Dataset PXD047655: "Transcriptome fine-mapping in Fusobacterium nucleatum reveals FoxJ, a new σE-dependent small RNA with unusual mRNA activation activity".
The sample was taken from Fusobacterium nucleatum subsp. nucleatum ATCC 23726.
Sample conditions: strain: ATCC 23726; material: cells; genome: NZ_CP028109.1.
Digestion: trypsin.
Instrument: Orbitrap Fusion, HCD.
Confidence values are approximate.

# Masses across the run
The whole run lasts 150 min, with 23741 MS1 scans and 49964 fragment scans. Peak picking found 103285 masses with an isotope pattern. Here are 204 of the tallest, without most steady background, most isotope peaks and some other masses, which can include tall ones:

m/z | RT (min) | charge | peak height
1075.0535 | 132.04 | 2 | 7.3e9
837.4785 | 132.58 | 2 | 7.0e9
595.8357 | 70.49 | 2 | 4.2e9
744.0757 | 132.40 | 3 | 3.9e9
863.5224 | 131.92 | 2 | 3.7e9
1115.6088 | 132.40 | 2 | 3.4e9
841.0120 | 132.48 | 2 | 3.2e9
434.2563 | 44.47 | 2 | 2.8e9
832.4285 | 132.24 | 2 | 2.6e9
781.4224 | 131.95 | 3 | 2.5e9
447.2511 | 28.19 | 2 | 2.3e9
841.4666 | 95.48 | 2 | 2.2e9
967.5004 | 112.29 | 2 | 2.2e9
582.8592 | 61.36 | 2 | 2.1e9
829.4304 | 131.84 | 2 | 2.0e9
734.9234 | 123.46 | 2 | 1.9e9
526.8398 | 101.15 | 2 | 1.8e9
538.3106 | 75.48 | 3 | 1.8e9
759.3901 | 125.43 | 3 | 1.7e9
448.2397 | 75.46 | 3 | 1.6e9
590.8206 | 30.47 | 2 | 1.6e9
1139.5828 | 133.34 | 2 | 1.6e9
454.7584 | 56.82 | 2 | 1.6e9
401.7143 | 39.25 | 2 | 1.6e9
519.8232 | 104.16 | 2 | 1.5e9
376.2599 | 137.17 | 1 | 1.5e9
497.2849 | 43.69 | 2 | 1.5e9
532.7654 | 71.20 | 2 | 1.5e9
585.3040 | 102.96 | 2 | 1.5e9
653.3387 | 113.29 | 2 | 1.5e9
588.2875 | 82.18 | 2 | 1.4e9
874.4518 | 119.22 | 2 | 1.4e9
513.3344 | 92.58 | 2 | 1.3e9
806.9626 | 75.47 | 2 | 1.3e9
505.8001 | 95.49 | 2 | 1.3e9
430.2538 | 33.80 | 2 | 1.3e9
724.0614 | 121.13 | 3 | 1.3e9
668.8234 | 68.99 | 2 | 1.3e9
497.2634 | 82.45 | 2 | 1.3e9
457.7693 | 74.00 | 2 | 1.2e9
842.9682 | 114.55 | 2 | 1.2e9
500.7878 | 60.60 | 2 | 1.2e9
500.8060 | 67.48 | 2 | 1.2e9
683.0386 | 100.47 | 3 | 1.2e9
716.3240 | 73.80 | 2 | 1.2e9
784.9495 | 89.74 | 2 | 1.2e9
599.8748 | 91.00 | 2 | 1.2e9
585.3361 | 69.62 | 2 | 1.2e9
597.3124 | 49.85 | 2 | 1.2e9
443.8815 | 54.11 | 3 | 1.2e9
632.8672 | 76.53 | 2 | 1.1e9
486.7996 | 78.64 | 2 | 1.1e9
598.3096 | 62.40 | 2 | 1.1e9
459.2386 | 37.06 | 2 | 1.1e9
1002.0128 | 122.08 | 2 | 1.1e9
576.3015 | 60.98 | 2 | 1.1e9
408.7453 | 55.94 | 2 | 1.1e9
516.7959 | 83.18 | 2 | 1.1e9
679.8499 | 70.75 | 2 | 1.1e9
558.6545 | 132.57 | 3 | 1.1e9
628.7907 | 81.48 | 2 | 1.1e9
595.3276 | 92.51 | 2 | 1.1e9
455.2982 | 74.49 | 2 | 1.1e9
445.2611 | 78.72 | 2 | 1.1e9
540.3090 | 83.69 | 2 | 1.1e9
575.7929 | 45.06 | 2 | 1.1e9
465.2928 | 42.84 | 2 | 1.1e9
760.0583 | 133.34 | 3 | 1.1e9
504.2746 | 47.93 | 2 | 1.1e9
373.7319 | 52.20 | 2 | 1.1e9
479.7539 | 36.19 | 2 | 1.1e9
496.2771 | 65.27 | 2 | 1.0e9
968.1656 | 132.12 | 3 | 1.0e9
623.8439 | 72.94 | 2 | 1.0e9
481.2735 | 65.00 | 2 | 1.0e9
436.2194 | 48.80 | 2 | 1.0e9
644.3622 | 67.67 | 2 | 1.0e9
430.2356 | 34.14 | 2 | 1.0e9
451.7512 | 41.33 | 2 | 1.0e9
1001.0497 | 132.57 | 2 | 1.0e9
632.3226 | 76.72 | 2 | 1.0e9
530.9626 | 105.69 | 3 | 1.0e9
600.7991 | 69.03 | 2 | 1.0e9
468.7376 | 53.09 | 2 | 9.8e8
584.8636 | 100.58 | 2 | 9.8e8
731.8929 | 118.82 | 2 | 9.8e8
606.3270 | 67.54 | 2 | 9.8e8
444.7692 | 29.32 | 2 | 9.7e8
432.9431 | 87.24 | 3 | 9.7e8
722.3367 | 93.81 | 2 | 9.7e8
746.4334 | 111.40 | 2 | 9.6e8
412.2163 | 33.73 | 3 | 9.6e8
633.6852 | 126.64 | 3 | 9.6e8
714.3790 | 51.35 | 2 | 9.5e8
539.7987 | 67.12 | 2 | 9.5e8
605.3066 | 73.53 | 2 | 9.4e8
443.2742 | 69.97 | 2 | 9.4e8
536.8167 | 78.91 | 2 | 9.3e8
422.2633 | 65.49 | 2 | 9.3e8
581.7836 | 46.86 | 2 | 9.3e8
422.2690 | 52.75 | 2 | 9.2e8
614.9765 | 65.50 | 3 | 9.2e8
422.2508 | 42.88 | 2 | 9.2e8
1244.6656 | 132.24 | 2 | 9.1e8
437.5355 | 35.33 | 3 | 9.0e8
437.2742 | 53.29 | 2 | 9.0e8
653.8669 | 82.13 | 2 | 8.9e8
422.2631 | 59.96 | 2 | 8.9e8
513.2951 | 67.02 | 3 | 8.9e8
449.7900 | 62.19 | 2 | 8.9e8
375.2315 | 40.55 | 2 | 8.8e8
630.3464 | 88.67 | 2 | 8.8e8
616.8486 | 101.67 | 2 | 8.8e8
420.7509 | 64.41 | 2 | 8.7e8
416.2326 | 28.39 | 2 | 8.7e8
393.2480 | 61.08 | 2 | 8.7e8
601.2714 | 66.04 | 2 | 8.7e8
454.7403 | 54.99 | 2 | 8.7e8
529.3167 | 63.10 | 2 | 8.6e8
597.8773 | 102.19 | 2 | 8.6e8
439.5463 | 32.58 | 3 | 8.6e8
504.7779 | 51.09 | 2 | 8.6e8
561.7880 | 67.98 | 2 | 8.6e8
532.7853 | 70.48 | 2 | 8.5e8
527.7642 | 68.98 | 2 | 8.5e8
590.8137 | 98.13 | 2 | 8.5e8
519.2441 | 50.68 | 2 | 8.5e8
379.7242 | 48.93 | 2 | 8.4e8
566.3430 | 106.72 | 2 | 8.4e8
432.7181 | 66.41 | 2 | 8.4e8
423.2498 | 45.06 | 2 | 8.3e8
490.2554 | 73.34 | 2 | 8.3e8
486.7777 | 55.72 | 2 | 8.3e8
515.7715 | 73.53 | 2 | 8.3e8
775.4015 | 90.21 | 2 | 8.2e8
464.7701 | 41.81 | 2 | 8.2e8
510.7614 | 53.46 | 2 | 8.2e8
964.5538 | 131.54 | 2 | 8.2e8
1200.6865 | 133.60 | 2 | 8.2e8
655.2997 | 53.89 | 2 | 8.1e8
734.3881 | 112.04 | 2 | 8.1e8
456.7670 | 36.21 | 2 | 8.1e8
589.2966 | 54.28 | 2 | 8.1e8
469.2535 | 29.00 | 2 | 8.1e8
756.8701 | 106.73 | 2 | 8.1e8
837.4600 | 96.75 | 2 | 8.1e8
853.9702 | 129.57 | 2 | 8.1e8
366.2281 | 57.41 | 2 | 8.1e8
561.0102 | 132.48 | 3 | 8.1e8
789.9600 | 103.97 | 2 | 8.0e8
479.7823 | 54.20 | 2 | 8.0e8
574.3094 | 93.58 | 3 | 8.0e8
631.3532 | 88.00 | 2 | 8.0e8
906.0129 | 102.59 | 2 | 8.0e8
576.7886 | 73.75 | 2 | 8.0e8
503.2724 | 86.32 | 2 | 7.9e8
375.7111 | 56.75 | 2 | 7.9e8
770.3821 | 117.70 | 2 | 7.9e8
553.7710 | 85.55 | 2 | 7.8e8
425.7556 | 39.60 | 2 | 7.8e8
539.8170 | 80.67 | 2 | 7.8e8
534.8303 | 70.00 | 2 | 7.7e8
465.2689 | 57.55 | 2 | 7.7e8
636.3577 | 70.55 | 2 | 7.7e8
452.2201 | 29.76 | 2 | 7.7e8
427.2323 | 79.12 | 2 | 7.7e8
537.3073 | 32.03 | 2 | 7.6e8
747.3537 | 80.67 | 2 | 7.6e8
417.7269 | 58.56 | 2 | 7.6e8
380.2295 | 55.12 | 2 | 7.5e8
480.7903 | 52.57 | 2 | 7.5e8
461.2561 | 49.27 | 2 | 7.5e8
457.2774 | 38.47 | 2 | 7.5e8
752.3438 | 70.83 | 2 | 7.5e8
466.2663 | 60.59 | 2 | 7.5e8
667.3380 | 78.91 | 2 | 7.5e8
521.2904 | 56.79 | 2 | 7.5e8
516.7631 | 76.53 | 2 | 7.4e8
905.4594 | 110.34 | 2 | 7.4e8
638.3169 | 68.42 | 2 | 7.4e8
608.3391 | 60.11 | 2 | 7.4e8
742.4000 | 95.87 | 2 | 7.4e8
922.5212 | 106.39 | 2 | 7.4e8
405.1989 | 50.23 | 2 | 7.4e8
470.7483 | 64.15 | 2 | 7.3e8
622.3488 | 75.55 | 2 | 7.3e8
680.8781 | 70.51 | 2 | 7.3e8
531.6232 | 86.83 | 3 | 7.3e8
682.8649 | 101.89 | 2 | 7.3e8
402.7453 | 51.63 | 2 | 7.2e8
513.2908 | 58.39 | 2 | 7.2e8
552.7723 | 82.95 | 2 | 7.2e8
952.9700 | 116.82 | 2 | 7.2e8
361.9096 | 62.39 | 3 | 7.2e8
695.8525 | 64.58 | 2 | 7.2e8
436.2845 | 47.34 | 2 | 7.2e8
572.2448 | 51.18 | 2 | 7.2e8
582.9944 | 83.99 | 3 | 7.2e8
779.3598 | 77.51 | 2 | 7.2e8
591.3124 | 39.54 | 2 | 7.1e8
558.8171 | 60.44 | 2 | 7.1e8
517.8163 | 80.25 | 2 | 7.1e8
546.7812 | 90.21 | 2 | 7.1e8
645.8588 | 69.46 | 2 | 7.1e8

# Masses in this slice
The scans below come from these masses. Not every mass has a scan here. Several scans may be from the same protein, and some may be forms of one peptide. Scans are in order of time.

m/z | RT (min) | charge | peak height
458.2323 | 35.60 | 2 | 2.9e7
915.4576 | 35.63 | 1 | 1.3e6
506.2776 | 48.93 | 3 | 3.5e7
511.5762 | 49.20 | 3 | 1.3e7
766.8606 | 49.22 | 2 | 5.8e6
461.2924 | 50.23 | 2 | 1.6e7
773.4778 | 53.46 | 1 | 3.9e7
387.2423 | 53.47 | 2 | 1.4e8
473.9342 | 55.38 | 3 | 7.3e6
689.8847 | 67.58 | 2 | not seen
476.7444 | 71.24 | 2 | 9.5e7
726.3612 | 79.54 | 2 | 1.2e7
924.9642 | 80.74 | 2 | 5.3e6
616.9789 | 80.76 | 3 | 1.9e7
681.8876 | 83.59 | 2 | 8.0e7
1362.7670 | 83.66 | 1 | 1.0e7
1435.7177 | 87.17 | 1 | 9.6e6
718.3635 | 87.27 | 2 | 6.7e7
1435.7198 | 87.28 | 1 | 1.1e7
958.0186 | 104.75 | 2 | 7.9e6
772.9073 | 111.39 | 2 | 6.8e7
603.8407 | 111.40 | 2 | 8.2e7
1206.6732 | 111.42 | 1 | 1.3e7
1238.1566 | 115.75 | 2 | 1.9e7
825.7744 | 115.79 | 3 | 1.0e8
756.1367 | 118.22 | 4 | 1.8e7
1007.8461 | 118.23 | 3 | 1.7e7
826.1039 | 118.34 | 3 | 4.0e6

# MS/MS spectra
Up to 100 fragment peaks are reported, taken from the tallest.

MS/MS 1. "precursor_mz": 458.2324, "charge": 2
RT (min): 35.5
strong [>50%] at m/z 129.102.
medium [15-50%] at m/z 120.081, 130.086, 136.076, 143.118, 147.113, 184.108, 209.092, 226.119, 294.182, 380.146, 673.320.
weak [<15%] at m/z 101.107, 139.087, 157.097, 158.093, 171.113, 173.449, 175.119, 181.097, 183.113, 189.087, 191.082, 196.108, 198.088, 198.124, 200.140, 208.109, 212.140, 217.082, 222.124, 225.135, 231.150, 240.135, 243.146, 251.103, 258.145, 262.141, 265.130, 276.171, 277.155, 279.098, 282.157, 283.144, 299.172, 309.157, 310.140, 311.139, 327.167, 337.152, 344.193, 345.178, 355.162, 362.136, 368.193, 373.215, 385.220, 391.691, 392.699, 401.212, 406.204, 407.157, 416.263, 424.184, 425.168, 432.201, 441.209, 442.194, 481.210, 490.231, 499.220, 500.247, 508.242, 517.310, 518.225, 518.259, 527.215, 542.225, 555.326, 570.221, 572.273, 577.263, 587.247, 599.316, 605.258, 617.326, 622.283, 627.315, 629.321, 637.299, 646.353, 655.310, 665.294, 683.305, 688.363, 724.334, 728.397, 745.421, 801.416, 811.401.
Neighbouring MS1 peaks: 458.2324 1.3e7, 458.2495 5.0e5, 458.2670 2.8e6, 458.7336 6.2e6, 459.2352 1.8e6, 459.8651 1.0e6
Suggested sequence: NKTDYFK
Confidence in the match: secure
Runners-up: none in contention
Source protein: Transcriptional regulator, MarR family (HMPREF0397_0330, D5RAU5)
Labelled peaks: immonium K (101.107) | immonium F (120.081) | y1-H2O (129.102) | y1-NH3 (130.086) | immonium Y (136.076) | y1 (147.113) | b2-H2O (225.135) | b2-NH3 (226.119) | b2 (243.146) | y2-H2O (276.171) | y2-NH3 (277.155) | y2 (294.182) | b3-NH3 (327.167) | b3 (344.193) | internal KTD (345.178) | internal TDY-H2O (362.136) | internal TDY (380.146) | y6-NH3++ (392.699) | y6++ (401.212) | b4-H2O (441.209) | b4-NH3 (442.194) | internal KTDY (508.242) | internal TDYF (527.215) | y4 (572.273) | b5-NH3 (605.258) | b5 (622.283) | y5-H2O (655.310) | y5 (673.320) | y6 (801.416)

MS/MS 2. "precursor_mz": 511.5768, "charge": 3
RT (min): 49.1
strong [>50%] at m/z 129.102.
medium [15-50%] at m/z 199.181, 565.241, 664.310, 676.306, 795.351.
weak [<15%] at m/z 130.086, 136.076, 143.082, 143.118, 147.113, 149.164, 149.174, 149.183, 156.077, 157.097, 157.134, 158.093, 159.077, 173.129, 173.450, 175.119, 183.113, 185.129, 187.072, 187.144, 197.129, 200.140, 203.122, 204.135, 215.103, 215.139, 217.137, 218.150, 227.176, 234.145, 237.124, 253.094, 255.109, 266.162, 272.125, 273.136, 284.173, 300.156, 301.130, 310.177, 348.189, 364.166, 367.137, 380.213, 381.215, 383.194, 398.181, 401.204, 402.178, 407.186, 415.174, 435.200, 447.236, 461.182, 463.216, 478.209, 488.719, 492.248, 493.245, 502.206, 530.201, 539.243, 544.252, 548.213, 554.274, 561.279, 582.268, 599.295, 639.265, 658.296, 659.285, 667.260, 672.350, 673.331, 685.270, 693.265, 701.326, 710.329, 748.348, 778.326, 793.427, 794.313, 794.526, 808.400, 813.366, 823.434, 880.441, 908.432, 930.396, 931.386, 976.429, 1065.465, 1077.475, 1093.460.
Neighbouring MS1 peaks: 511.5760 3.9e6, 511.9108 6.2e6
Suggested sequence: GVDALTYHN(+0.98)NYHK
Confidence in the match: secure
Runners-up: none in contention
Source protein: Transcriptional regulator, MarR family (HMPREF0397_0330, D5RAU5)
Labelled peaks: a2 (129.102) | y1-NH3 (130.086) | immonium Y (136.076) | y1 (147.113) | b2 (157.097) | y2-H2O (266.162) | b3 (272.125) | y2 (284.173) | internal DAL (300.156) | internal HN(+0.98)N (367.137) | internal DALT (401.204) | internal TYH (402.178) | y6++ (407.186) | internal NYH (415.174) | y3 (447.236) | b9-NH3++ (478.209) | y7++ (488.719) | internal YHN(+0.98)N (530.201) | y8++ (539.243) | y4-NH3 (544.252) | y4 (561.279) | y5-NH3 (659.285) | y5 (676.306) | y6 (813.366) | y7 (976.429) | y8 (1077.475)

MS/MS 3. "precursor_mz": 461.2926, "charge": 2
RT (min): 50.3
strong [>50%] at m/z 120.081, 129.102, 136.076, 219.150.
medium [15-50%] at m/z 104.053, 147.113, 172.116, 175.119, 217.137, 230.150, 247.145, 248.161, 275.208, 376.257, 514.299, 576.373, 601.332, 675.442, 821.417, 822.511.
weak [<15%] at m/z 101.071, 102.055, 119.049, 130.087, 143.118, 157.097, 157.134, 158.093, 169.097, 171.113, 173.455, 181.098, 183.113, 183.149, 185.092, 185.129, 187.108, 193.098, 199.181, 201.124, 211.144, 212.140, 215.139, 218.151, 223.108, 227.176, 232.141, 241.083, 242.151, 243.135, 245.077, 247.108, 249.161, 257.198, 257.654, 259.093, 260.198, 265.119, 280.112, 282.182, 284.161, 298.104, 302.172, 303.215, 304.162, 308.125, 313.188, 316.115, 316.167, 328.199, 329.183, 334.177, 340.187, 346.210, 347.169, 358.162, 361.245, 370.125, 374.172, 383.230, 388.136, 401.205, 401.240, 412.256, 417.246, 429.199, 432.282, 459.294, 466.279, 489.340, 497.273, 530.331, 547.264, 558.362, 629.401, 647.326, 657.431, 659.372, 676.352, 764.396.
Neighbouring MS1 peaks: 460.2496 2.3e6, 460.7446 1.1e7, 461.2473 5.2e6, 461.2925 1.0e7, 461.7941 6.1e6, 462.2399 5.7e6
Suggested sequence: VFVSLTKK
Confidence in the match: secure
Runners-up: none in contention
Source protein: Transcriptional regulator, MarR family (HMPREF0397_0330, D5RAU5)
Labelled peaks: immonium F (120.081) | y1-H2O (129.102) | y1-NH3 (130.087) | y1 (147.113) | a2 (219.150) | b2 (247.145) | y2-H2O (257.198) | y2 (275.208) | internal SLT-H2O (284.161) | internal SLT (302.172) | internal FVS-H2O (316.167) | internal FVS (334.177) | b3 (346.210) | y3 (376.257) | internal VSLT (401.240) | y4 (489.340) | y5-H2O (558.362) | y5 (576.373) | y6-H2O (657.431) | y6 (675.442) | y7 (822.511)
Probable second peptide in the scan: VGYSPIER (2+, m/z 460.75): b2 (157.097) | y1 (175.119) | y2 (304.162) | y3 (417.246) | y4 (514.299) | y5 (601.332) | y6 (764.396) | y7 (821.417)

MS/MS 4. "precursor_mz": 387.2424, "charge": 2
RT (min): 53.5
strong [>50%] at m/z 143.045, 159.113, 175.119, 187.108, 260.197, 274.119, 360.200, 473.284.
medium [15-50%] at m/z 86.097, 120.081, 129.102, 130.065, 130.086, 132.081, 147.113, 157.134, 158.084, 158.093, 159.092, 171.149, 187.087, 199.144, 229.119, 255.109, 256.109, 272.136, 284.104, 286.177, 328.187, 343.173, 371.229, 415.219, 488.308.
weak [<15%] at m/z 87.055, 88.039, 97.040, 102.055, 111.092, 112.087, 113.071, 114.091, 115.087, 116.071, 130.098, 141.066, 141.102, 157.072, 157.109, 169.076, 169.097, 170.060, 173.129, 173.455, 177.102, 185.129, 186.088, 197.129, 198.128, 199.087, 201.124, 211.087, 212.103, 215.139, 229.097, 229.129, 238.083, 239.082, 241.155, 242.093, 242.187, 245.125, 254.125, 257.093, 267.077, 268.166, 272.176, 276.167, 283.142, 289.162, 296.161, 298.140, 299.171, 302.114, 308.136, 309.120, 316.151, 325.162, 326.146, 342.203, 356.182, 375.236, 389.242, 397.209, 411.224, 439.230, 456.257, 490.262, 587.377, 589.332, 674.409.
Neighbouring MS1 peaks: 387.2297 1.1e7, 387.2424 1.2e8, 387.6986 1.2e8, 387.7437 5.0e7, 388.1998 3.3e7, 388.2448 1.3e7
Suggested sequence: VSVVEIK
Confidence in the match: secure
Runners-up: none in contention
Source protein: Transcriptional regulator, MarR family (HMPREF0397_0330, D5RAU5)
Labelled peaks: immonium L/I (86.097) | immonium E (102.055) | y1-H2O (129.102) | y1-NH3 (130.086) | y1 (147.113) | a2 (159.113) | b2-H2O (169.097) | b2 (187.108) | y2-H2O (242.187) | y2 (260.197) | b3-H2O (268.166) | b3 (286.177) | internal VVE (328.187) | internal VEI (342.203) | y3-H2O (371.229) | y3 (389.242) | internal SVVE (415.219) | y4 (488.308) | y5 (587.377) | y6 (674.409)

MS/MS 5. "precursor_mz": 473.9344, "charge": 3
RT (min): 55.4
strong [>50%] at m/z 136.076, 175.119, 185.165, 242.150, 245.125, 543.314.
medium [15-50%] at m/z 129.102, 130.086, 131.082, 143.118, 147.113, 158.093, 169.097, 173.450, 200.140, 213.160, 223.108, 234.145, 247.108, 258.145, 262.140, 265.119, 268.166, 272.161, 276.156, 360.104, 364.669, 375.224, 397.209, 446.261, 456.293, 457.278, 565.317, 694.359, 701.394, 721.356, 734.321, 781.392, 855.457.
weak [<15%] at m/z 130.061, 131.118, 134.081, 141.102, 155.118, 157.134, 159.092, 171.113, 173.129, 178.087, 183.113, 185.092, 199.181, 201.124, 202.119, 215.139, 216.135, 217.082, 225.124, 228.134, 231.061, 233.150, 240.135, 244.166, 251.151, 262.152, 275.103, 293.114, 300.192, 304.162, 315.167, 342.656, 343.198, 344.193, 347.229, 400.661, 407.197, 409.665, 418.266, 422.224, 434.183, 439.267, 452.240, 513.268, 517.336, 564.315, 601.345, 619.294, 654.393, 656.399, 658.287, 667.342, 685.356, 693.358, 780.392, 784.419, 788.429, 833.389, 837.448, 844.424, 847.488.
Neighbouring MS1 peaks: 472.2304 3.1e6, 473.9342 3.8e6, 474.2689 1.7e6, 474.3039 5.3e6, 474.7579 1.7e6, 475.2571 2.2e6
Suggested sequence: (+57.02)-IGITMGTATVAISK
Confidence in the match: uncertain
Runners-up: none in contention
Source protein: Transcriptional regulator, MarR family (HMPREF0397_0330, D5RAU5), if the peptide is right
Labelled peaks: y1-H2O (129.102) | y1-NH3 (130.086) | a1 (143.118) | y1 (147.113) | b1 (171.113) | a2 (200.140) | y4-NH3++ (201.124) | y2-H2O (216.135) | b2 (228.134) | y2 (234.145) | y3 (347.229) | y4 (418.266) | y5 (517.336) | y9 (847.488)

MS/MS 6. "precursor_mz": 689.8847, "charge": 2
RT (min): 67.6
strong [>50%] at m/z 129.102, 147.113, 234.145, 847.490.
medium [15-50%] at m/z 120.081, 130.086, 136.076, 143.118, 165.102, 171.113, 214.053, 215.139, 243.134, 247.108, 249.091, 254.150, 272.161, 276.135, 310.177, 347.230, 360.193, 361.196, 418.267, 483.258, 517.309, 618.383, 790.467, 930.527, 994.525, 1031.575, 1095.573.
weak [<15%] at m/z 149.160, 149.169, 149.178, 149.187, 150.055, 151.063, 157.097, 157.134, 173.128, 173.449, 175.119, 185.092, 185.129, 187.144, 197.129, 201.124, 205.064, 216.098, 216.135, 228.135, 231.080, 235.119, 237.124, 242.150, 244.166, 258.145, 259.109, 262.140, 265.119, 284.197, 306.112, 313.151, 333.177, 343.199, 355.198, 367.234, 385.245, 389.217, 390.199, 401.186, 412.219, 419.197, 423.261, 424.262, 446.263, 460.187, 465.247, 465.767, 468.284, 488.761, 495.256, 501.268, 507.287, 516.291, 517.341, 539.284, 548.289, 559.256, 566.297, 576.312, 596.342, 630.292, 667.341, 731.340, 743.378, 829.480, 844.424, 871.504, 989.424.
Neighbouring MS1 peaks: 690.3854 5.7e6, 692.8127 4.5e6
Suggested sequence: IGITM(+15.99)GTATVAISK
Confidence in the match: secure
Runners-up: none in contention
Source protein: Transcriptional regulator, MarR family (HMPREF0397_0330, D5RAU5)
Labelled peaks: y1-H2O (129.102) | y1-NH3 (130.086) | a2 (143.118) | y1 (147.113) | b2 (171.113) | y2-H2O (216.135) | y2 (234.145) | internal GIT-H2O (254.150) | internal GIT (272.161) | b3 (284.197) | internal TM(+15.99)G (306.112) | internal ATVA (343.199) | y3 (347.230) | b4-H2O (367.234) | b4 (385.245) | y4 (418.267) | internal GITM(+15.99) (419.197) | b5-CH4SO (468.284) | y10-H2O++ (488.761) | y11-CH4SO++ (516.291) | y5 (517.341) | y11-H2O++ (539.284) | y11++ (548.289) | y6 (618.383) | b8-H2O (743.378) | y8 (790.467) | y9-H2O (829.480) | b9-H2O (844.424) | y9 (847.490) | y10-CH4SO (930.527) | y10 (994.525) | y11-CH4SO (1031.575) | y11 (1095.573)

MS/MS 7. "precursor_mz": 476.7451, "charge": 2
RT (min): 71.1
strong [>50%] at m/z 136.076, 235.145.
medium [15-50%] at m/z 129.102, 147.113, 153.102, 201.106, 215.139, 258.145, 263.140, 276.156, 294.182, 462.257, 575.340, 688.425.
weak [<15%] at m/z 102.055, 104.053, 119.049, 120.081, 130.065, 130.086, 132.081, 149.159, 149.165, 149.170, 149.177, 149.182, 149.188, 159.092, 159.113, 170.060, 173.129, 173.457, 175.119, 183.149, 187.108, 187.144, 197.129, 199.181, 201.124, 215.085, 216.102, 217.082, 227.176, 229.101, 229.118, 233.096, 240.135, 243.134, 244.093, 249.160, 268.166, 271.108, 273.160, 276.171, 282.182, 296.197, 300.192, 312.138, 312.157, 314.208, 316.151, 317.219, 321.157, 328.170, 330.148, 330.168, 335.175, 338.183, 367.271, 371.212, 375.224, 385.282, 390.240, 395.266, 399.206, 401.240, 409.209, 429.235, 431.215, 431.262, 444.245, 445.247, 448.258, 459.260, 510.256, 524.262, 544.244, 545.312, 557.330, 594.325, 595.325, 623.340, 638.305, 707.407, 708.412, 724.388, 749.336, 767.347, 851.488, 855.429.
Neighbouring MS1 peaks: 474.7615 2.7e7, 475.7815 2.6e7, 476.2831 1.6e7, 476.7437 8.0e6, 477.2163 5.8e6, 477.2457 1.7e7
Suggested sequence: PMTITDFK
Confidence in the match: secure
Runners-up: none in contention
Source protein: Transcriptional regulator, MarR family (HMPREF0397_0330, D5RAU5)
Labelled peaks: immonium M (104.053) | immonium F (120.081) | y1-H2O (129.102) | y1-NH3 (130.086) | y1 (147.113) | a2 (201.106) | b2 (229.101) | y2-H2O (276.171) | y2 (294.182) | b3-H2O (312.138) | b3 (330.148) | y3 (409.209) | y4 (510.256) | y5 (623.340) | y6 (724.388) | y7 (855.429)

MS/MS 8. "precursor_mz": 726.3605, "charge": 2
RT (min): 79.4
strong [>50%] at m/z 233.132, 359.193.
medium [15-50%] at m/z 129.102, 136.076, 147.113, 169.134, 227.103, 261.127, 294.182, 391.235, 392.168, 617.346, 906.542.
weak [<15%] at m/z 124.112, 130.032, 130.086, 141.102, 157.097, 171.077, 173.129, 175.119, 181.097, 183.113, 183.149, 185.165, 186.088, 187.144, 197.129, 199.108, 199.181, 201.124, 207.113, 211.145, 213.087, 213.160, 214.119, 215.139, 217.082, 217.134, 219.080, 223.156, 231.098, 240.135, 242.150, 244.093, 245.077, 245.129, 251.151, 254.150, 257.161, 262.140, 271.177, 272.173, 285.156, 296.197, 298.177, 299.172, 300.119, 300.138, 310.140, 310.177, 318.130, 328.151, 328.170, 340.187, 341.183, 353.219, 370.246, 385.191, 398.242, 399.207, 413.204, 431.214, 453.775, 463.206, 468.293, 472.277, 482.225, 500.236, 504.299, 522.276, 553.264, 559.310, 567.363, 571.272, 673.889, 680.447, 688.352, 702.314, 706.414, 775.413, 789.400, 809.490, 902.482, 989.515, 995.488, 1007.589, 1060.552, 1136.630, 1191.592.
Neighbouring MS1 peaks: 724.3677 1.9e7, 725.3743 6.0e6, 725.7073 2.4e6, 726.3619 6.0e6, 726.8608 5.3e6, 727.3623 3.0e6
Suggested sequence: M(+15.99)IMASITESIPDK
Confidence in the match: secure
Runners-up: none in contention
Source protein: Transcriptional regulator, MarR family (HMPREF0397_0330, D5RAU5)
Labelled peaks: y1-H2O (129.102) | y1-NH3 (130.086) | y1 (147.113) | b2-CH4SO (197.129) | a2 (233.132) | b2 (261.127) | y2 (262.140) | internal SIP (298.177) | internal TES-H2O (300.119) | internal TES (318.130) | b3-CH4SO (328.170) | y3-H2O (341.183) | y3 (359.193) | b3 (392.168) | b4-CH4SO (399.207) | internal SIPD (413.204) | internal SITE (431.214) | b4 (463.206) | y4 (472.277) | y5 (559.310) | y6 (688.352) | y7 (789.400) | y8 (902.482) | y9 (989.515) | y10 (1060.552) | y11 (1191.592)

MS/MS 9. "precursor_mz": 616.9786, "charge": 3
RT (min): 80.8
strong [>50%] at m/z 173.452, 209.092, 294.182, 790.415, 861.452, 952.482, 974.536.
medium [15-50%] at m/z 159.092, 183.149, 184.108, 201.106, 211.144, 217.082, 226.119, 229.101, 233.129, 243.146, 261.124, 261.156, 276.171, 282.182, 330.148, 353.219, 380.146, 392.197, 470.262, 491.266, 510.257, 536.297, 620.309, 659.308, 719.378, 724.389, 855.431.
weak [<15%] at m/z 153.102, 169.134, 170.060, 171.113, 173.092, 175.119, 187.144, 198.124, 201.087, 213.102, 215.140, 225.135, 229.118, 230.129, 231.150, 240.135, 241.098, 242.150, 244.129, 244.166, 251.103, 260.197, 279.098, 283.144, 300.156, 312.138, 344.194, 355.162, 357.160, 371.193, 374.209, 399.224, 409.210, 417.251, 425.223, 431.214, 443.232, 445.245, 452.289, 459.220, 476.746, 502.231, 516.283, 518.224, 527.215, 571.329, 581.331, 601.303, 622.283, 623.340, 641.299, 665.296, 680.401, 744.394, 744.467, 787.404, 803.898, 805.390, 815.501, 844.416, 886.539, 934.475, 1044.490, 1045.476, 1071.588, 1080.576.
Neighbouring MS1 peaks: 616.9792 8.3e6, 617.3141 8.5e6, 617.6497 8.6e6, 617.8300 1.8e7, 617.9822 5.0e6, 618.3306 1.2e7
Against scan 7, this peptide measures about 896.44 Da heavier. Recurring here: that scan's y2, y3, y4, y5, y6 and y7.
Suggested sequence: NKTDYFKPMTITDFK
Confidence in the match: secure
Runners-up: none in contention
Source protein: Transcriptional regulator, MarR family (HMPREF0397_0330, D5RAU5)
Labelled peaks: b2-H2O (225.135) | b2-NH3 (226.119) | b2 (243.146) | y2-H2O (276.171) | y2 (294.182) | internal PMT-H2O (312.138) | internal PMT (330.148) | b3 (344.194) | internal TDY (380.146) | y3 (409.210) | internal TITD (431.214) | internal PMTI (443.232) | b4 (459.220) | y8++ (476.746) | y4 (510.257) | internal TDYF (527.215) | b5 (622.283) | y5 (623.340) | internal PMTITD (659.308) | y6 (724.389) | y13++ (803.898) | y7 (855.431) | y8-H2O (934.475) | y8 (952.482) | y9 (1080.576)
Probable second peptide in the scan: YPLAAVEVMNK (2+, m/z 617.83): b2 (261.124) | y2 (261.156) | b3 (374.209) | y3 (392.197) | b4 (445.245) | y4 (491.266) | b5 (516.283) | y5 (620.309) | y6 (719.378) | b7 (744.394) | y7 (790.415) | y8 (861.452) | y9 (974.536) | y10 (1071.588)

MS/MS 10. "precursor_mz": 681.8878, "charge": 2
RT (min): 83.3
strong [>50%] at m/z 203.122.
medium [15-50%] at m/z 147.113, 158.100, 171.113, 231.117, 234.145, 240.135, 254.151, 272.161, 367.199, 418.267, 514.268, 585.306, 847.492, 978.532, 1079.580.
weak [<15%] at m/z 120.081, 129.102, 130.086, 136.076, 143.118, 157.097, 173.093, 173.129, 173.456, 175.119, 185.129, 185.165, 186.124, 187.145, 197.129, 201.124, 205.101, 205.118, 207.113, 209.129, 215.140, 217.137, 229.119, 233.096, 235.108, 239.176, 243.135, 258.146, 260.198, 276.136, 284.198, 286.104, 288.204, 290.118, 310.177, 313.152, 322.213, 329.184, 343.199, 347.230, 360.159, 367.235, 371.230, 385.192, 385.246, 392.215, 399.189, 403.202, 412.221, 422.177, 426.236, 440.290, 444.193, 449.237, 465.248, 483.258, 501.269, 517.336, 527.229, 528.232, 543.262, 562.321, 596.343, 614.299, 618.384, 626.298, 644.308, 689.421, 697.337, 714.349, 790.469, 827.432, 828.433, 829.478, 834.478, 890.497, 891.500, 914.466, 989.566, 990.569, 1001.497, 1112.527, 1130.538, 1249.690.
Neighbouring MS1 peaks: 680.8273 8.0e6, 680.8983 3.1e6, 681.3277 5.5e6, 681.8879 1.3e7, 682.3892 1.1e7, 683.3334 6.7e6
Compared with scan 6, this peptide measures about 15.99 Da lighter. Recurring here: scan 6's y1, y2, y3, y4, y5, y6, y8 and y9. Moved by the same mass: that scan's y10 to 978.532, y11 to 1079.580.
Suggested sequence: IGITMGTATVAISK
Confidence in the match: secure
Runners-up: none in contention
Source protein: Transcriptional regulator, MarR family (HMPREF0397_0330, D5RAU5)
Labelled peaks: y1-H2O (129.102) | y1-NH3 (130.086) | a2 (143.118) | y1 (147.113) | b2 (171.113) | y2 (234.145) | internal GIT-H2O (254.151) | internal GIT (272.161) | b3 (284.198) | internal TMG (290.118) | internal ATVA (343.199) | y3 (347.230) | b4-H2O (367.235) | internal VAIS (371.230) | b4 (385.246) | internal GITM (403.202) | y4 (418.267) | y5 (517.336) | y6 (618.384) | y7 (689.421) | y8 (790.469) | b9-H2O (828.433) | y9-H2O (829.478) | y9 (847.492) | y10 (978.532) | y11 (1079.580) | y13 (1249.690)
Probable second peptide in the scan: MVESSLEAFGYK (2+, m/z 680.83): b2 (231.117) | y2 (310.177) | b3 (360.159) | y3 (367.199) | y4 (514.268) | y5 (585.306) | y6 (714.349) | y7 (827.432) | y8 (914.466) | y9 (1001.497) | y10 (1130.538)

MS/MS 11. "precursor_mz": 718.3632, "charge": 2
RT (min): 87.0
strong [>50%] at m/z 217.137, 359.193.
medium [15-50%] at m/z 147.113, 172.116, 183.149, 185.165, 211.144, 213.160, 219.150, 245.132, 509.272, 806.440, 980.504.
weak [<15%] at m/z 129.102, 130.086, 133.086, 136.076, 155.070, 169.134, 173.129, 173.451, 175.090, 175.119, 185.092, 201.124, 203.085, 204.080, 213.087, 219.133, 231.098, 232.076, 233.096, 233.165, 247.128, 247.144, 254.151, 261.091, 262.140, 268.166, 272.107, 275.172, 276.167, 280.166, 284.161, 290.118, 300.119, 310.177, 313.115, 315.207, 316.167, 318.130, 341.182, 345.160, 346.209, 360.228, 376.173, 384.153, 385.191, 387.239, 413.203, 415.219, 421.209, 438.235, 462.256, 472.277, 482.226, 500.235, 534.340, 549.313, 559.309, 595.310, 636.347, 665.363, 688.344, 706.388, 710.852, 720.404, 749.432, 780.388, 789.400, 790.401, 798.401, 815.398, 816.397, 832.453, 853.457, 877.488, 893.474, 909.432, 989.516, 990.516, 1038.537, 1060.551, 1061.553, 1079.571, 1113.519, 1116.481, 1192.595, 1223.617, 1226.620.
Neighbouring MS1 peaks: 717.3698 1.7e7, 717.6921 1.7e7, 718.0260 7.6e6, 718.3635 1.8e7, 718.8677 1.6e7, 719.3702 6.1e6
Against scan 8, this peptide measures about 15.99 Da lighter. Shared peaks include scan 8's y1, y2, y3, y4, y5, y7, y9 and y10. Shifted by that mass: that scan's b2 to 245.132, b3 to 376.173.
Suggested sequence: MIMASITESIPDK
Confidence in the match: secure
Runners-up: none in contention
Source protein: Transcriptional regulator, MarR family (HMPREF0397_0330, D5RAU5)
Labelled peaks: y1-H2O (129.102) | y1-NH3 (130.086) | y1 (147.113) | a2 (217.137) | b2 (245.132) | y2 (262.140) | internal MAS-H2O (272.107) | internal MAS (290.118) | internal TES-H2O (300.119) | internal IMA (316.167) | internal TES (318.130) | y3-H2O (341.182) | y3 (359.193) | b3 (376.173) | internal SIPD (413.203) | y4 (472.277) | y5 (559.309) | y7 (789.400) | y9 (989.516) | y10 (1060.551)

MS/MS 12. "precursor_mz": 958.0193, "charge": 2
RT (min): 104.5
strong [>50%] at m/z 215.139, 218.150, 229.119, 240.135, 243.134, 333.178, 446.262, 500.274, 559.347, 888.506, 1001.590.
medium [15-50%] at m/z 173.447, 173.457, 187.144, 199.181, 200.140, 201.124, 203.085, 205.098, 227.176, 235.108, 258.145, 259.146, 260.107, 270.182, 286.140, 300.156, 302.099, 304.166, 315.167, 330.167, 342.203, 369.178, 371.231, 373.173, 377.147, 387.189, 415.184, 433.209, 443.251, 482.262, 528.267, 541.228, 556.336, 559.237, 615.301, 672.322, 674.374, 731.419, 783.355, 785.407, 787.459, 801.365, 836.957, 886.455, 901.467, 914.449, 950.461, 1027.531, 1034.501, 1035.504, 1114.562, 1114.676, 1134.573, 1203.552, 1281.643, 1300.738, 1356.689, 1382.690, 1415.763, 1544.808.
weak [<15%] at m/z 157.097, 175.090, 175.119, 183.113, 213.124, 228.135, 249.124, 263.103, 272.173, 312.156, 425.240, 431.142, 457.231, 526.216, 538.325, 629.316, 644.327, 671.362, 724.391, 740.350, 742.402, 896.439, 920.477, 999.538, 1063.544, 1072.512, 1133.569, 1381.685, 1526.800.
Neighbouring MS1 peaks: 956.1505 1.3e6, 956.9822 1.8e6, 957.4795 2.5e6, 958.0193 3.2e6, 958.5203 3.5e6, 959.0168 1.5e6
Suggested sequence: IEKEDGEILTLDILDAK
Confidence in the match: secure
Runners-up: none in contention
Source protein: Transcriptional regulator, MarR family (HMPREF0397_0330, D5RAU5)
Labelled peaks: internal IL-CO (199.181) | y2-H2O (200.140) | y2-NH3 (201.124) | a2 (215.139) | y2 (218.150) | internal IL (227.176) | internal LD (229.119) | internal EK-H2O (240.135) | b2 (243.134) | internal EK (258.145) | internal GEI (300.156) | internal EDG (302.099) | internal TLD-H2O (312.156) | y3-H2O (315.167) | internal TLD (330.167) | y3 (333.178) | internal LDI (342.203) | internal EKE-H2O (369.178) | b3 (371.231) | internal KED (373.173) | internal EKE (387.189) | internal DGEI (415.184) | internal EDGE (431.142) | internal LTLD (443.251) | y4 (446.262) | internal DILD (457.231) | b4-H2O (482.262) | b4 (500.274) | y5 (559.347) | b5 (615.301) | a6 (644.327) | b6 (672.322) | y6 (674.374) | b7-H2O (783.355) | y7 (787.459) | b7 (801.365) | y15++ (836.957) | a8 (886.455) | y8 (888.506) | b8-H2O (896.439) | b8 (914.449) | a9 (999.538) | y9 (1001.590) | b9 (1027.531) | y10 (1114.676) | y12 (1300.738) | b12 (1356.689) | y13 (1415.763) | y14-H2O (1526.800) | y14 (1544.808)
Probable second peptide in the scan: FGVEVTFVDTSNLEEVK (2+, m/z 956.98): b2 (205.098) | b3 (304.166) | b4 (433.209) | y9 (1034.501) | y10 (1133.569) | y12 (1381.685)

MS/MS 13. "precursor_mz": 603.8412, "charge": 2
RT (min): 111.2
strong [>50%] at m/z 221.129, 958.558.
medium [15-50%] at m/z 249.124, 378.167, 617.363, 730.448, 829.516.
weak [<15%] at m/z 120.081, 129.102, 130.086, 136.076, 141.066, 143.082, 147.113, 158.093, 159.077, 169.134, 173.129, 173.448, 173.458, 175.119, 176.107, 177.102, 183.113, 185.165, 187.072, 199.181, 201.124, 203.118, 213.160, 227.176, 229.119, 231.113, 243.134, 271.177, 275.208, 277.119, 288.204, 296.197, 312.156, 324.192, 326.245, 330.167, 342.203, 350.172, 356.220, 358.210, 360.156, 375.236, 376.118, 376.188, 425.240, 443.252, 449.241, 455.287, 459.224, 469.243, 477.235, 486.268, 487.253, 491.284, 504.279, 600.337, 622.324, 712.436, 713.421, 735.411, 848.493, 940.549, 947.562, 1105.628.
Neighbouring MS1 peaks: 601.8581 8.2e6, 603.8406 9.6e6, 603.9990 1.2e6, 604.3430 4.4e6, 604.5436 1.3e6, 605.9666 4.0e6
Suggested sequence: TFEVILESLR
Confidence in the match: secure
Runners-up: none in contention
Source protein: Transcriptional regulator, MarR family (HMPREF0397_0330, D5RAU5)
Labelled peaks: immonium F (120.081) | y1-NH3 (158.093) | internal SL-CO (173.129) | y1 (175.119) | internal SL-H2O (183.113) | internal VI-CO (185.165) | internal IL-CO (199.181) | internal SL (201.124) | internal VI (213.160) | a2 (221.129) | internal IL (227.176) | internal EV (229.119) | b2-H2O (231.113) | internal LE (243.134) | b2 (249.124) | y2-NH3 (271.177) | internal FE (277.119) | y2 (288.204) | internal LES-H2O (312.156) | internal EVI-H2O (324.192) | internal VIL (326.245) | internal LES (330.167) | internal EVI (342.203) | a3 (350.172) | internal ILE (356.220) | y3-NH3 (358.210) | b3-H2O (360.156) | y3 (375.236) | internal FEV (376.188) | b3 (378.167) | internal ILES (443.252) | a4 (449.241) | internal EVIL (455.287) | b4-H2O (459.224) | b4 (477.235) | y4-H2O (486.268) | y4-NH3 (487.253) | y4 (504.279) | y5-NH3 (600.337) | y5 (617.363) | y6-H2O (712.436) | y6-NH3 (713.421) | y6 (730.448) | y7 (829.516) | y8-H2O (940.549) | y8 (958.558) | y9 (1105.628)

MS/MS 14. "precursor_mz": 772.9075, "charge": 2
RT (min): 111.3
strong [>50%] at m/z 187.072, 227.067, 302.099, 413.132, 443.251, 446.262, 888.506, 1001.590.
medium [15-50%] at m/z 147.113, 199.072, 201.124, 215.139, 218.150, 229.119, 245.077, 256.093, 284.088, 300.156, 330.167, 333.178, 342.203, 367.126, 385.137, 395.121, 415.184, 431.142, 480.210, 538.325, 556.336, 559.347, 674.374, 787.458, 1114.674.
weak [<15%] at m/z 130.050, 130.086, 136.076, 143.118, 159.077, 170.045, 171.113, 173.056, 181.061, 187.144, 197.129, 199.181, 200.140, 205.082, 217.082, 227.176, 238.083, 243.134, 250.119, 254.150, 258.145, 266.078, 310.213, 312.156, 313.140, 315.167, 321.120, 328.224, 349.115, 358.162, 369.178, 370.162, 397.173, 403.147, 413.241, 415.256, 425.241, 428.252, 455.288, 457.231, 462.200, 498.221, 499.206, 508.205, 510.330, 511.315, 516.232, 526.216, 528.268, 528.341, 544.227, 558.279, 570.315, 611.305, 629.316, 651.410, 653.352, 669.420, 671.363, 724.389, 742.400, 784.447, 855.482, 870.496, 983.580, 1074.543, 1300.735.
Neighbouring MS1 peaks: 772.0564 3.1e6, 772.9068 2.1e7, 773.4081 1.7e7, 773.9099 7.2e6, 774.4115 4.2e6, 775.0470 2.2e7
Against scan 12, this peptide measures about 370.22 Da lighter. The peaks in common include that scan's y4, y5, y6, y7, y8, y9, y10 and y12. Moved by the same mass: that scan's b5 to 245.077 (b2 here), b6 to 302.099 (b3 here), b7 to 431.142 (b4 here), b8 to 544.227 (b5 here).
Suggested sequence: EDGEILTLDILDAK
Confidence in the match: secure
Runners-up: none in contention
Source protein: Transcriptional regulator, MarR family (HMPREF0397_0330, D5RAU5)
Labelled peaks: y1-NH3 (130.086) | y1 (147.113) | internal GE-CO (159.077) | internal DG (173.056) | internal GE (187.072) | internal LT-CO (187.144) | internal LT-H2O (197.129) | internal IL-CO (199.181) | y2-H2O (200.140) | y2-NH3 (201.124) | internal LT (215.139) | a2 (217.082) | y2 (218.150) | b2-H2O (227.067) | internal IL (227.176) | internal LD (229.119) | internal EI (243.134) | b2 (245.077) | b3-H2O (284.088) | internal GEI (300.156) | b3 (302.099) | internal ILT-H2O (310.213) | internal TLD-H2O (312.156) | y3-H2O (315.167) | internal ILT (328.224) | internal TLD (330.167) | y3 (333.178) | internal LDI (342.203) | a4 (403.147) | b4-H2O (413.132) | internal GEIL (413.241) | internal DGEI (415.184) | y4-H2O (428.252) | b4 (431.142) | internal LTLD (443.251) | y4 (446.262) | internal LDIL (455.288) | internal DILD (457.231) | a5 (516.232) | b5-H2O (526.216) | b5 (544.227) | y5 (559.347) | y6 (674.374) | y7 (787.458) | y8-H2O (870.496) | y8 (888.506) | y9-H2O (983.580) | y9 (1001.590) | y10 (1114.674) | y12 (1300.735)

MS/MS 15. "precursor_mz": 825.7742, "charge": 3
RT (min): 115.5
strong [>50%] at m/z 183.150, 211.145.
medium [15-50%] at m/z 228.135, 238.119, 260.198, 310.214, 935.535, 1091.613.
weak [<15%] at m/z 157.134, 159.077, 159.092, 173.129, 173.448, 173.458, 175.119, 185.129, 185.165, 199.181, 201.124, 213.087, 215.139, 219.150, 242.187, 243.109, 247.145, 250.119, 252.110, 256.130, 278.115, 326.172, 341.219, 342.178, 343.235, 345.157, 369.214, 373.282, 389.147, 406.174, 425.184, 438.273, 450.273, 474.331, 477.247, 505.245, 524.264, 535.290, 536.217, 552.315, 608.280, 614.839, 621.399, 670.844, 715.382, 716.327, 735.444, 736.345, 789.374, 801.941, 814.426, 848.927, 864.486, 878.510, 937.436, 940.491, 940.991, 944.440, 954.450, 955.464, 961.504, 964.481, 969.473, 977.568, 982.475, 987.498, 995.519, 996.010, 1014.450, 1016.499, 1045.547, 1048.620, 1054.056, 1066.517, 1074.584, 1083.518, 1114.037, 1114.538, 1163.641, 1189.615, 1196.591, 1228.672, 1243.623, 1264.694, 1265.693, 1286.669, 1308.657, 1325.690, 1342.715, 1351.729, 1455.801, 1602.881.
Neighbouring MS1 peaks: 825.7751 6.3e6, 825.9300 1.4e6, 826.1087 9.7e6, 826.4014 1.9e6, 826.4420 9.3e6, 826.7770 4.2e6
Suggested sequence: GTPIVQNYFLNHNIENFTLLK
Confidence in the match: secure
Runners-up: none in contention
Source protein: Transcriptional regulator, MarR family (HMPREF0397_0330, D5RAU5)
Labelled peaks: b2 (159.077) | a3 (228.135) | b3-H2O (238.119) | y2-H2O (242.187) | b3 (256.130) | y2 (260.198) | internal PIV (310.214) | a4 (341.219) | internal VQN (342.178) | b4 (369.214) | y3 (373.282) | internal QNY (406.174) | internal NYF (425.184) | internal PIVQ (438.273) | b5-H2O (450.273) | y4 (474.331) | internal VQNY (505.245) | internal PIVQN (552.315) | y10++ (614.839) | y5 (621.399) | internal PIVQNY (715.382) | y6 (735.444) | y13++ (801.941) | y7 (864.486) | y15++ (940.491) | y15++ iso1 (940.991) | y8 (977.568) | y16-H2O++ (995.519) | y16-NH3++ (996.010) | y17-NH3++ (1045.547) | y17++ (1054.056) | y9-NH3 (1074.584) | y9 (1091.613) | y10 (1228.672) | y11-NH3 (1325.690) | y11 (1342.715) | y12 (1455.801) | y13 (1602.881)

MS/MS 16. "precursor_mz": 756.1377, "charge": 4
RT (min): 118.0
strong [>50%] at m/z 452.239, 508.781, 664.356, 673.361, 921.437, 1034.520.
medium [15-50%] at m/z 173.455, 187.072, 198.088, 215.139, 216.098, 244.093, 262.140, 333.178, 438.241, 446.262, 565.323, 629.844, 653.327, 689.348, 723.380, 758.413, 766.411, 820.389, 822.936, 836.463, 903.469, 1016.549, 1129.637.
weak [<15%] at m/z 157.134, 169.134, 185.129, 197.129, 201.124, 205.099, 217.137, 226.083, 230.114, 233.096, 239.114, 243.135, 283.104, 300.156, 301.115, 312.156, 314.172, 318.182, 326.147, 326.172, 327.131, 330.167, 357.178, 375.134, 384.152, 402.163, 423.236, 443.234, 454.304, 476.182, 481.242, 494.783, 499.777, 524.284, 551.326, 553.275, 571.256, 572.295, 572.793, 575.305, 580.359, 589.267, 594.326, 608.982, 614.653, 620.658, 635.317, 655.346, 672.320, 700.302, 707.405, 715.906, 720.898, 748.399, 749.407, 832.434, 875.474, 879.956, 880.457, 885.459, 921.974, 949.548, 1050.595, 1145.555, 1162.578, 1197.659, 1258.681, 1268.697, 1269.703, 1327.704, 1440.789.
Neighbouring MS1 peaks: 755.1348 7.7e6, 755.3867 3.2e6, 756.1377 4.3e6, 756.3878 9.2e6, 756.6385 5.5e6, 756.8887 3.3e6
Suggested sequence: ALTHTELHIIESIGENTQLTMNELADK
Confidence in the match: secure
Runners-up: none in contention
Source protein: Transcriptional regulator, MarR family (HMPREF0397_0330, D5RAU5)
Labelled peaks: a2 (157.134) | b2 (185.129) | internal GE (187.072) | internal LT-H2O (197.129) | internal NT-H2O (198.088) | internal SI (201.124) | internal TM-CO (205.099) | internal LT (215.139) | internal NT (216.098) | internal EN-H2O (226.083) | internal TQ (230.114) | internal TM (233.096) | internal TH (239.114) | internal EL (243.135) | internal EN (244.093) | y2 (262.140) | internal GEN-H2O (283.104) | internal IGE (300.156) | internal GEN (301.115) | internal IES-H2O (312.156) | internal ELA (314.172) | internal IES (330.167) | y3 (333.178) | internal NEL (357.178) | internal MNE (375.134) | internal GENT (402.163) | b4 (423.236) | b8-H2O++ (443.234) | y4 (446.262) | b8++ (452.239) | internal TMNE (476.182) | internal HTEL (481.242) | b9-H2O++ (499.777) | b9++ (508.781) | b5 (524.284) | b10++ (565.323) | y10-H2O++ (572.793) | y5 (575.305) | b17+++ (620.658) | b11++ (629.844) | b6-H2O (635.317) | b6 (653.327) | b12-H2O++ (664.356) | y6-NH3 (672.320) | b12++ (673.361) | y6 (689.348) | b13-H2O++ (720.898) | b7-H2O (748.399) | b14-H2O++ (749.407) | b14++ (758.413) | b7 (766.411) | y7 (820.389) | b15++ (822.936) | a8 (875.474) | b16++ (879.956) | b16++ iso1 (880.457) | b8-H2O (885.459) | b8 (903.469) | y8 (921.437) | b17-NH3++ (921.974) | b9 (1016.549) | y9 (1034.520) | b10 (1129.637) | y10-NH3 (1145.555) | y10 (1162.578) | b11 (1258.681) | b12-H2O (1327.704) | b13-H2O (1440.789)

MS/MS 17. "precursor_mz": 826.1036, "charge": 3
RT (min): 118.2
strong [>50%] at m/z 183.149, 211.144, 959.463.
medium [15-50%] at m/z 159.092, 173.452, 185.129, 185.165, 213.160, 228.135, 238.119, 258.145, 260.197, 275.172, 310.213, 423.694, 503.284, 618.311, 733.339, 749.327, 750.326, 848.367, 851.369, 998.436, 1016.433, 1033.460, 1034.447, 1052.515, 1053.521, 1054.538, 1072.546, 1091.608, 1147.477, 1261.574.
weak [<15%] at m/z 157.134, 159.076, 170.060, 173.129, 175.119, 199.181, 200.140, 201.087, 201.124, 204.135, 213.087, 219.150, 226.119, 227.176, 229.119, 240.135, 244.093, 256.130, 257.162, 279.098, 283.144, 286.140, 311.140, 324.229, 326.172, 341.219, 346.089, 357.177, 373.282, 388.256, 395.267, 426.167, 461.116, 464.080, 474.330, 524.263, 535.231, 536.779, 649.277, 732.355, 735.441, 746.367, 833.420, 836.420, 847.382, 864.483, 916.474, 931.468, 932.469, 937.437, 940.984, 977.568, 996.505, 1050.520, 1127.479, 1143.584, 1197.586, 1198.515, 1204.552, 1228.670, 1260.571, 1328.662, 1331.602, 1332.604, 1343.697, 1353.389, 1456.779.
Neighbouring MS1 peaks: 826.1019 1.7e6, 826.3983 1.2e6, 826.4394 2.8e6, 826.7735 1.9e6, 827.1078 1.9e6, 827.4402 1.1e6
Relative to scan 15, this peptide measures about 0.99 Da heavier. Shared peaks include that scan's y2, y3, y4, y6, y7, y8, y9 and y10. Moved by the same mass, divided by the ion's charge: that scan's y11 to 1343.697, y12 to 1456.779, y15++ to 940.984, y17++ to 1054.538.
Suggested sequence: GTPIVQNYFLN(+0.98)HNIENFTLLK
Confidence in the match: probable
Runners-up: none in contention
Source protein: Transcriptional regulator, MarR family (HMPREF0397_0330, D5RAU5)
Labelled peaks: b2 (159.076) | a3 (228.135) | b3-H2O (238.119) | b3 (256.130) | y2 (260.197) | y3 (373.282) | y4 (474.330) | y6 (735.441) | y7 (864.483) | y15-NH3++ (932.469) | y15++ (940.984) | y8 (977.568) | y16-NH3++ (996.505) | b18++ (1052.515) | y17++ (1054.538) | y9 (1091.608) | y10 (1228.670) | y11 (1343.697) | y12 (1456.779)

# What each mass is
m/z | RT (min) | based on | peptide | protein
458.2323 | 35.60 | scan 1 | NKTDYFK | Transcriptional regulator, MarR family (D5RAU5)
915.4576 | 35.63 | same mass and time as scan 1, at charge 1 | NKTDYFK | Transcriptional regulator, MarR family (D5RAU5)
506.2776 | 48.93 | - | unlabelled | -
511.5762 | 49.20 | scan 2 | GVDALTYHN(+0.98)NYHK | Transcriptional regulator, MarR family (D5RAU5)
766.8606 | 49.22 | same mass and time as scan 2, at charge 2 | GVDALTYHN(+0.98)NYHK | Transcriptional regulator, MarR family (D5RAU5)
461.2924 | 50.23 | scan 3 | VFVSLTKK | Transcriptional regulator, MarR family (D5RAU5)
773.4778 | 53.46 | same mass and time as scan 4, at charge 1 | VSVVEIK | Transcriptional regulator, MarR family (D5RAU5)
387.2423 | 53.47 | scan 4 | VSVVEIK | Transcriptional regulator, MarR family (D5RAU5)
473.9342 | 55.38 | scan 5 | (+57.02)-IGITMGTATVAISK (only a guess) | Transcriptional regulator, MarR family (D5RAU5), if the peptide is right
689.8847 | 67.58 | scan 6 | IGITM(+15.99)GTATVAISK | Transcriptional regulator, MarR family (D5RAU5)
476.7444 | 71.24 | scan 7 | PMTITDFK | Transcriptional regulator, MarR family (D5RAU5)
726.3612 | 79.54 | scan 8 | M(+15.99)IMASITESIPDK | Transcriptional regulator, MarR family (D5RAU5)
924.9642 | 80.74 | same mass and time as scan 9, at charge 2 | NKTDYFKPMTITDFK | Transcriptional regulator, MarR family (D5RAU5)
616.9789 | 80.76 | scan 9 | NKTDYFKPMTITDFK | Transcriptional regulator, MarR family (D5RAU5)
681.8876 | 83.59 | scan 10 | IGITMGTATVAISK | Transcriptional regulator, MarR family (D5RAU5)
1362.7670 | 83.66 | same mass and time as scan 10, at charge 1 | IGITMGTATVAISK | Transcriptional regulator, MarR family (D5RAU5)
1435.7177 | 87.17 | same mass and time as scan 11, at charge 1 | MIMASITESIPDK | Transcriptional regulator, MarR family (D5RAU5)
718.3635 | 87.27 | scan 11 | MIMASITESIPDK | Transcriptional regulator, MarR family (D5RAU5)
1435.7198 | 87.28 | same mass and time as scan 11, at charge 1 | MIMASITESIPDK | Transcriptional regulator, MarR family (D5RAU5)
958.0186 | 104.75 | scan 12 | IEKEDGEILTLDILDAK | Transcriptional regulator, MarR family (D5RAU5)
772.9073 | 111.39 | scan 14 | EDGEILTLDILDAK | Transcriptional regulator, MarR family (D5RAU5)
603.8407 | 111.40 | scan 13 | TFEVILESLR | Transcriptional regulator, MarR family (D5RAU5)
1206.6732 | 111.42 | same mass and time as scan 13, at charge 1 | TFEVILESLR | Transcriptional regulator, MarR family (D5RAU5)
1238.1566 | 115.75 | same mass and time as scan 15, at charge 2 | GTPIVQNYFLNHNIENFTLLK | Transcriptional regulator, MarR family (D5RAU5)
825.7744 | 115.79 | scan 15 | GTPIVQNYFLNHNIENFTLLK | Transcriptional regulator, MarR family (D5RAU5)
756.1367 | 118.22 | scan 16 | ALTHTELHIIESIGENTQLTMNELADK | Transcriptional regulator, MarR family (D5RAU5)
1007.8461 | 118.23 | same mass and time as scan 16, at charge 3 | ALTHTELHIIESIGENTQLTMNELADK | Transcriptional regulator, MarR family (D5RAU5)
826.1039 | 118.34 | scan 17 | GTPIVQNYFLN(+0.98)HNIENFTLLK | Transcriptional regulator, MarR family (D5RAU5)

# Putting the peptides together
- Scans 1, 2, 3, 4, 6, 7, 8, 9, 10, 11, 12, 13, 14, 15, 16 and 17: 13 peptides of Transcriptional regulator, MarR family (HMPREF0397_0330, D5RAU5). These scans cover residues 33-73, 92-125, 133-157, 162-189 and 201-217 of its 225 residues. Scan 5 may belong here too.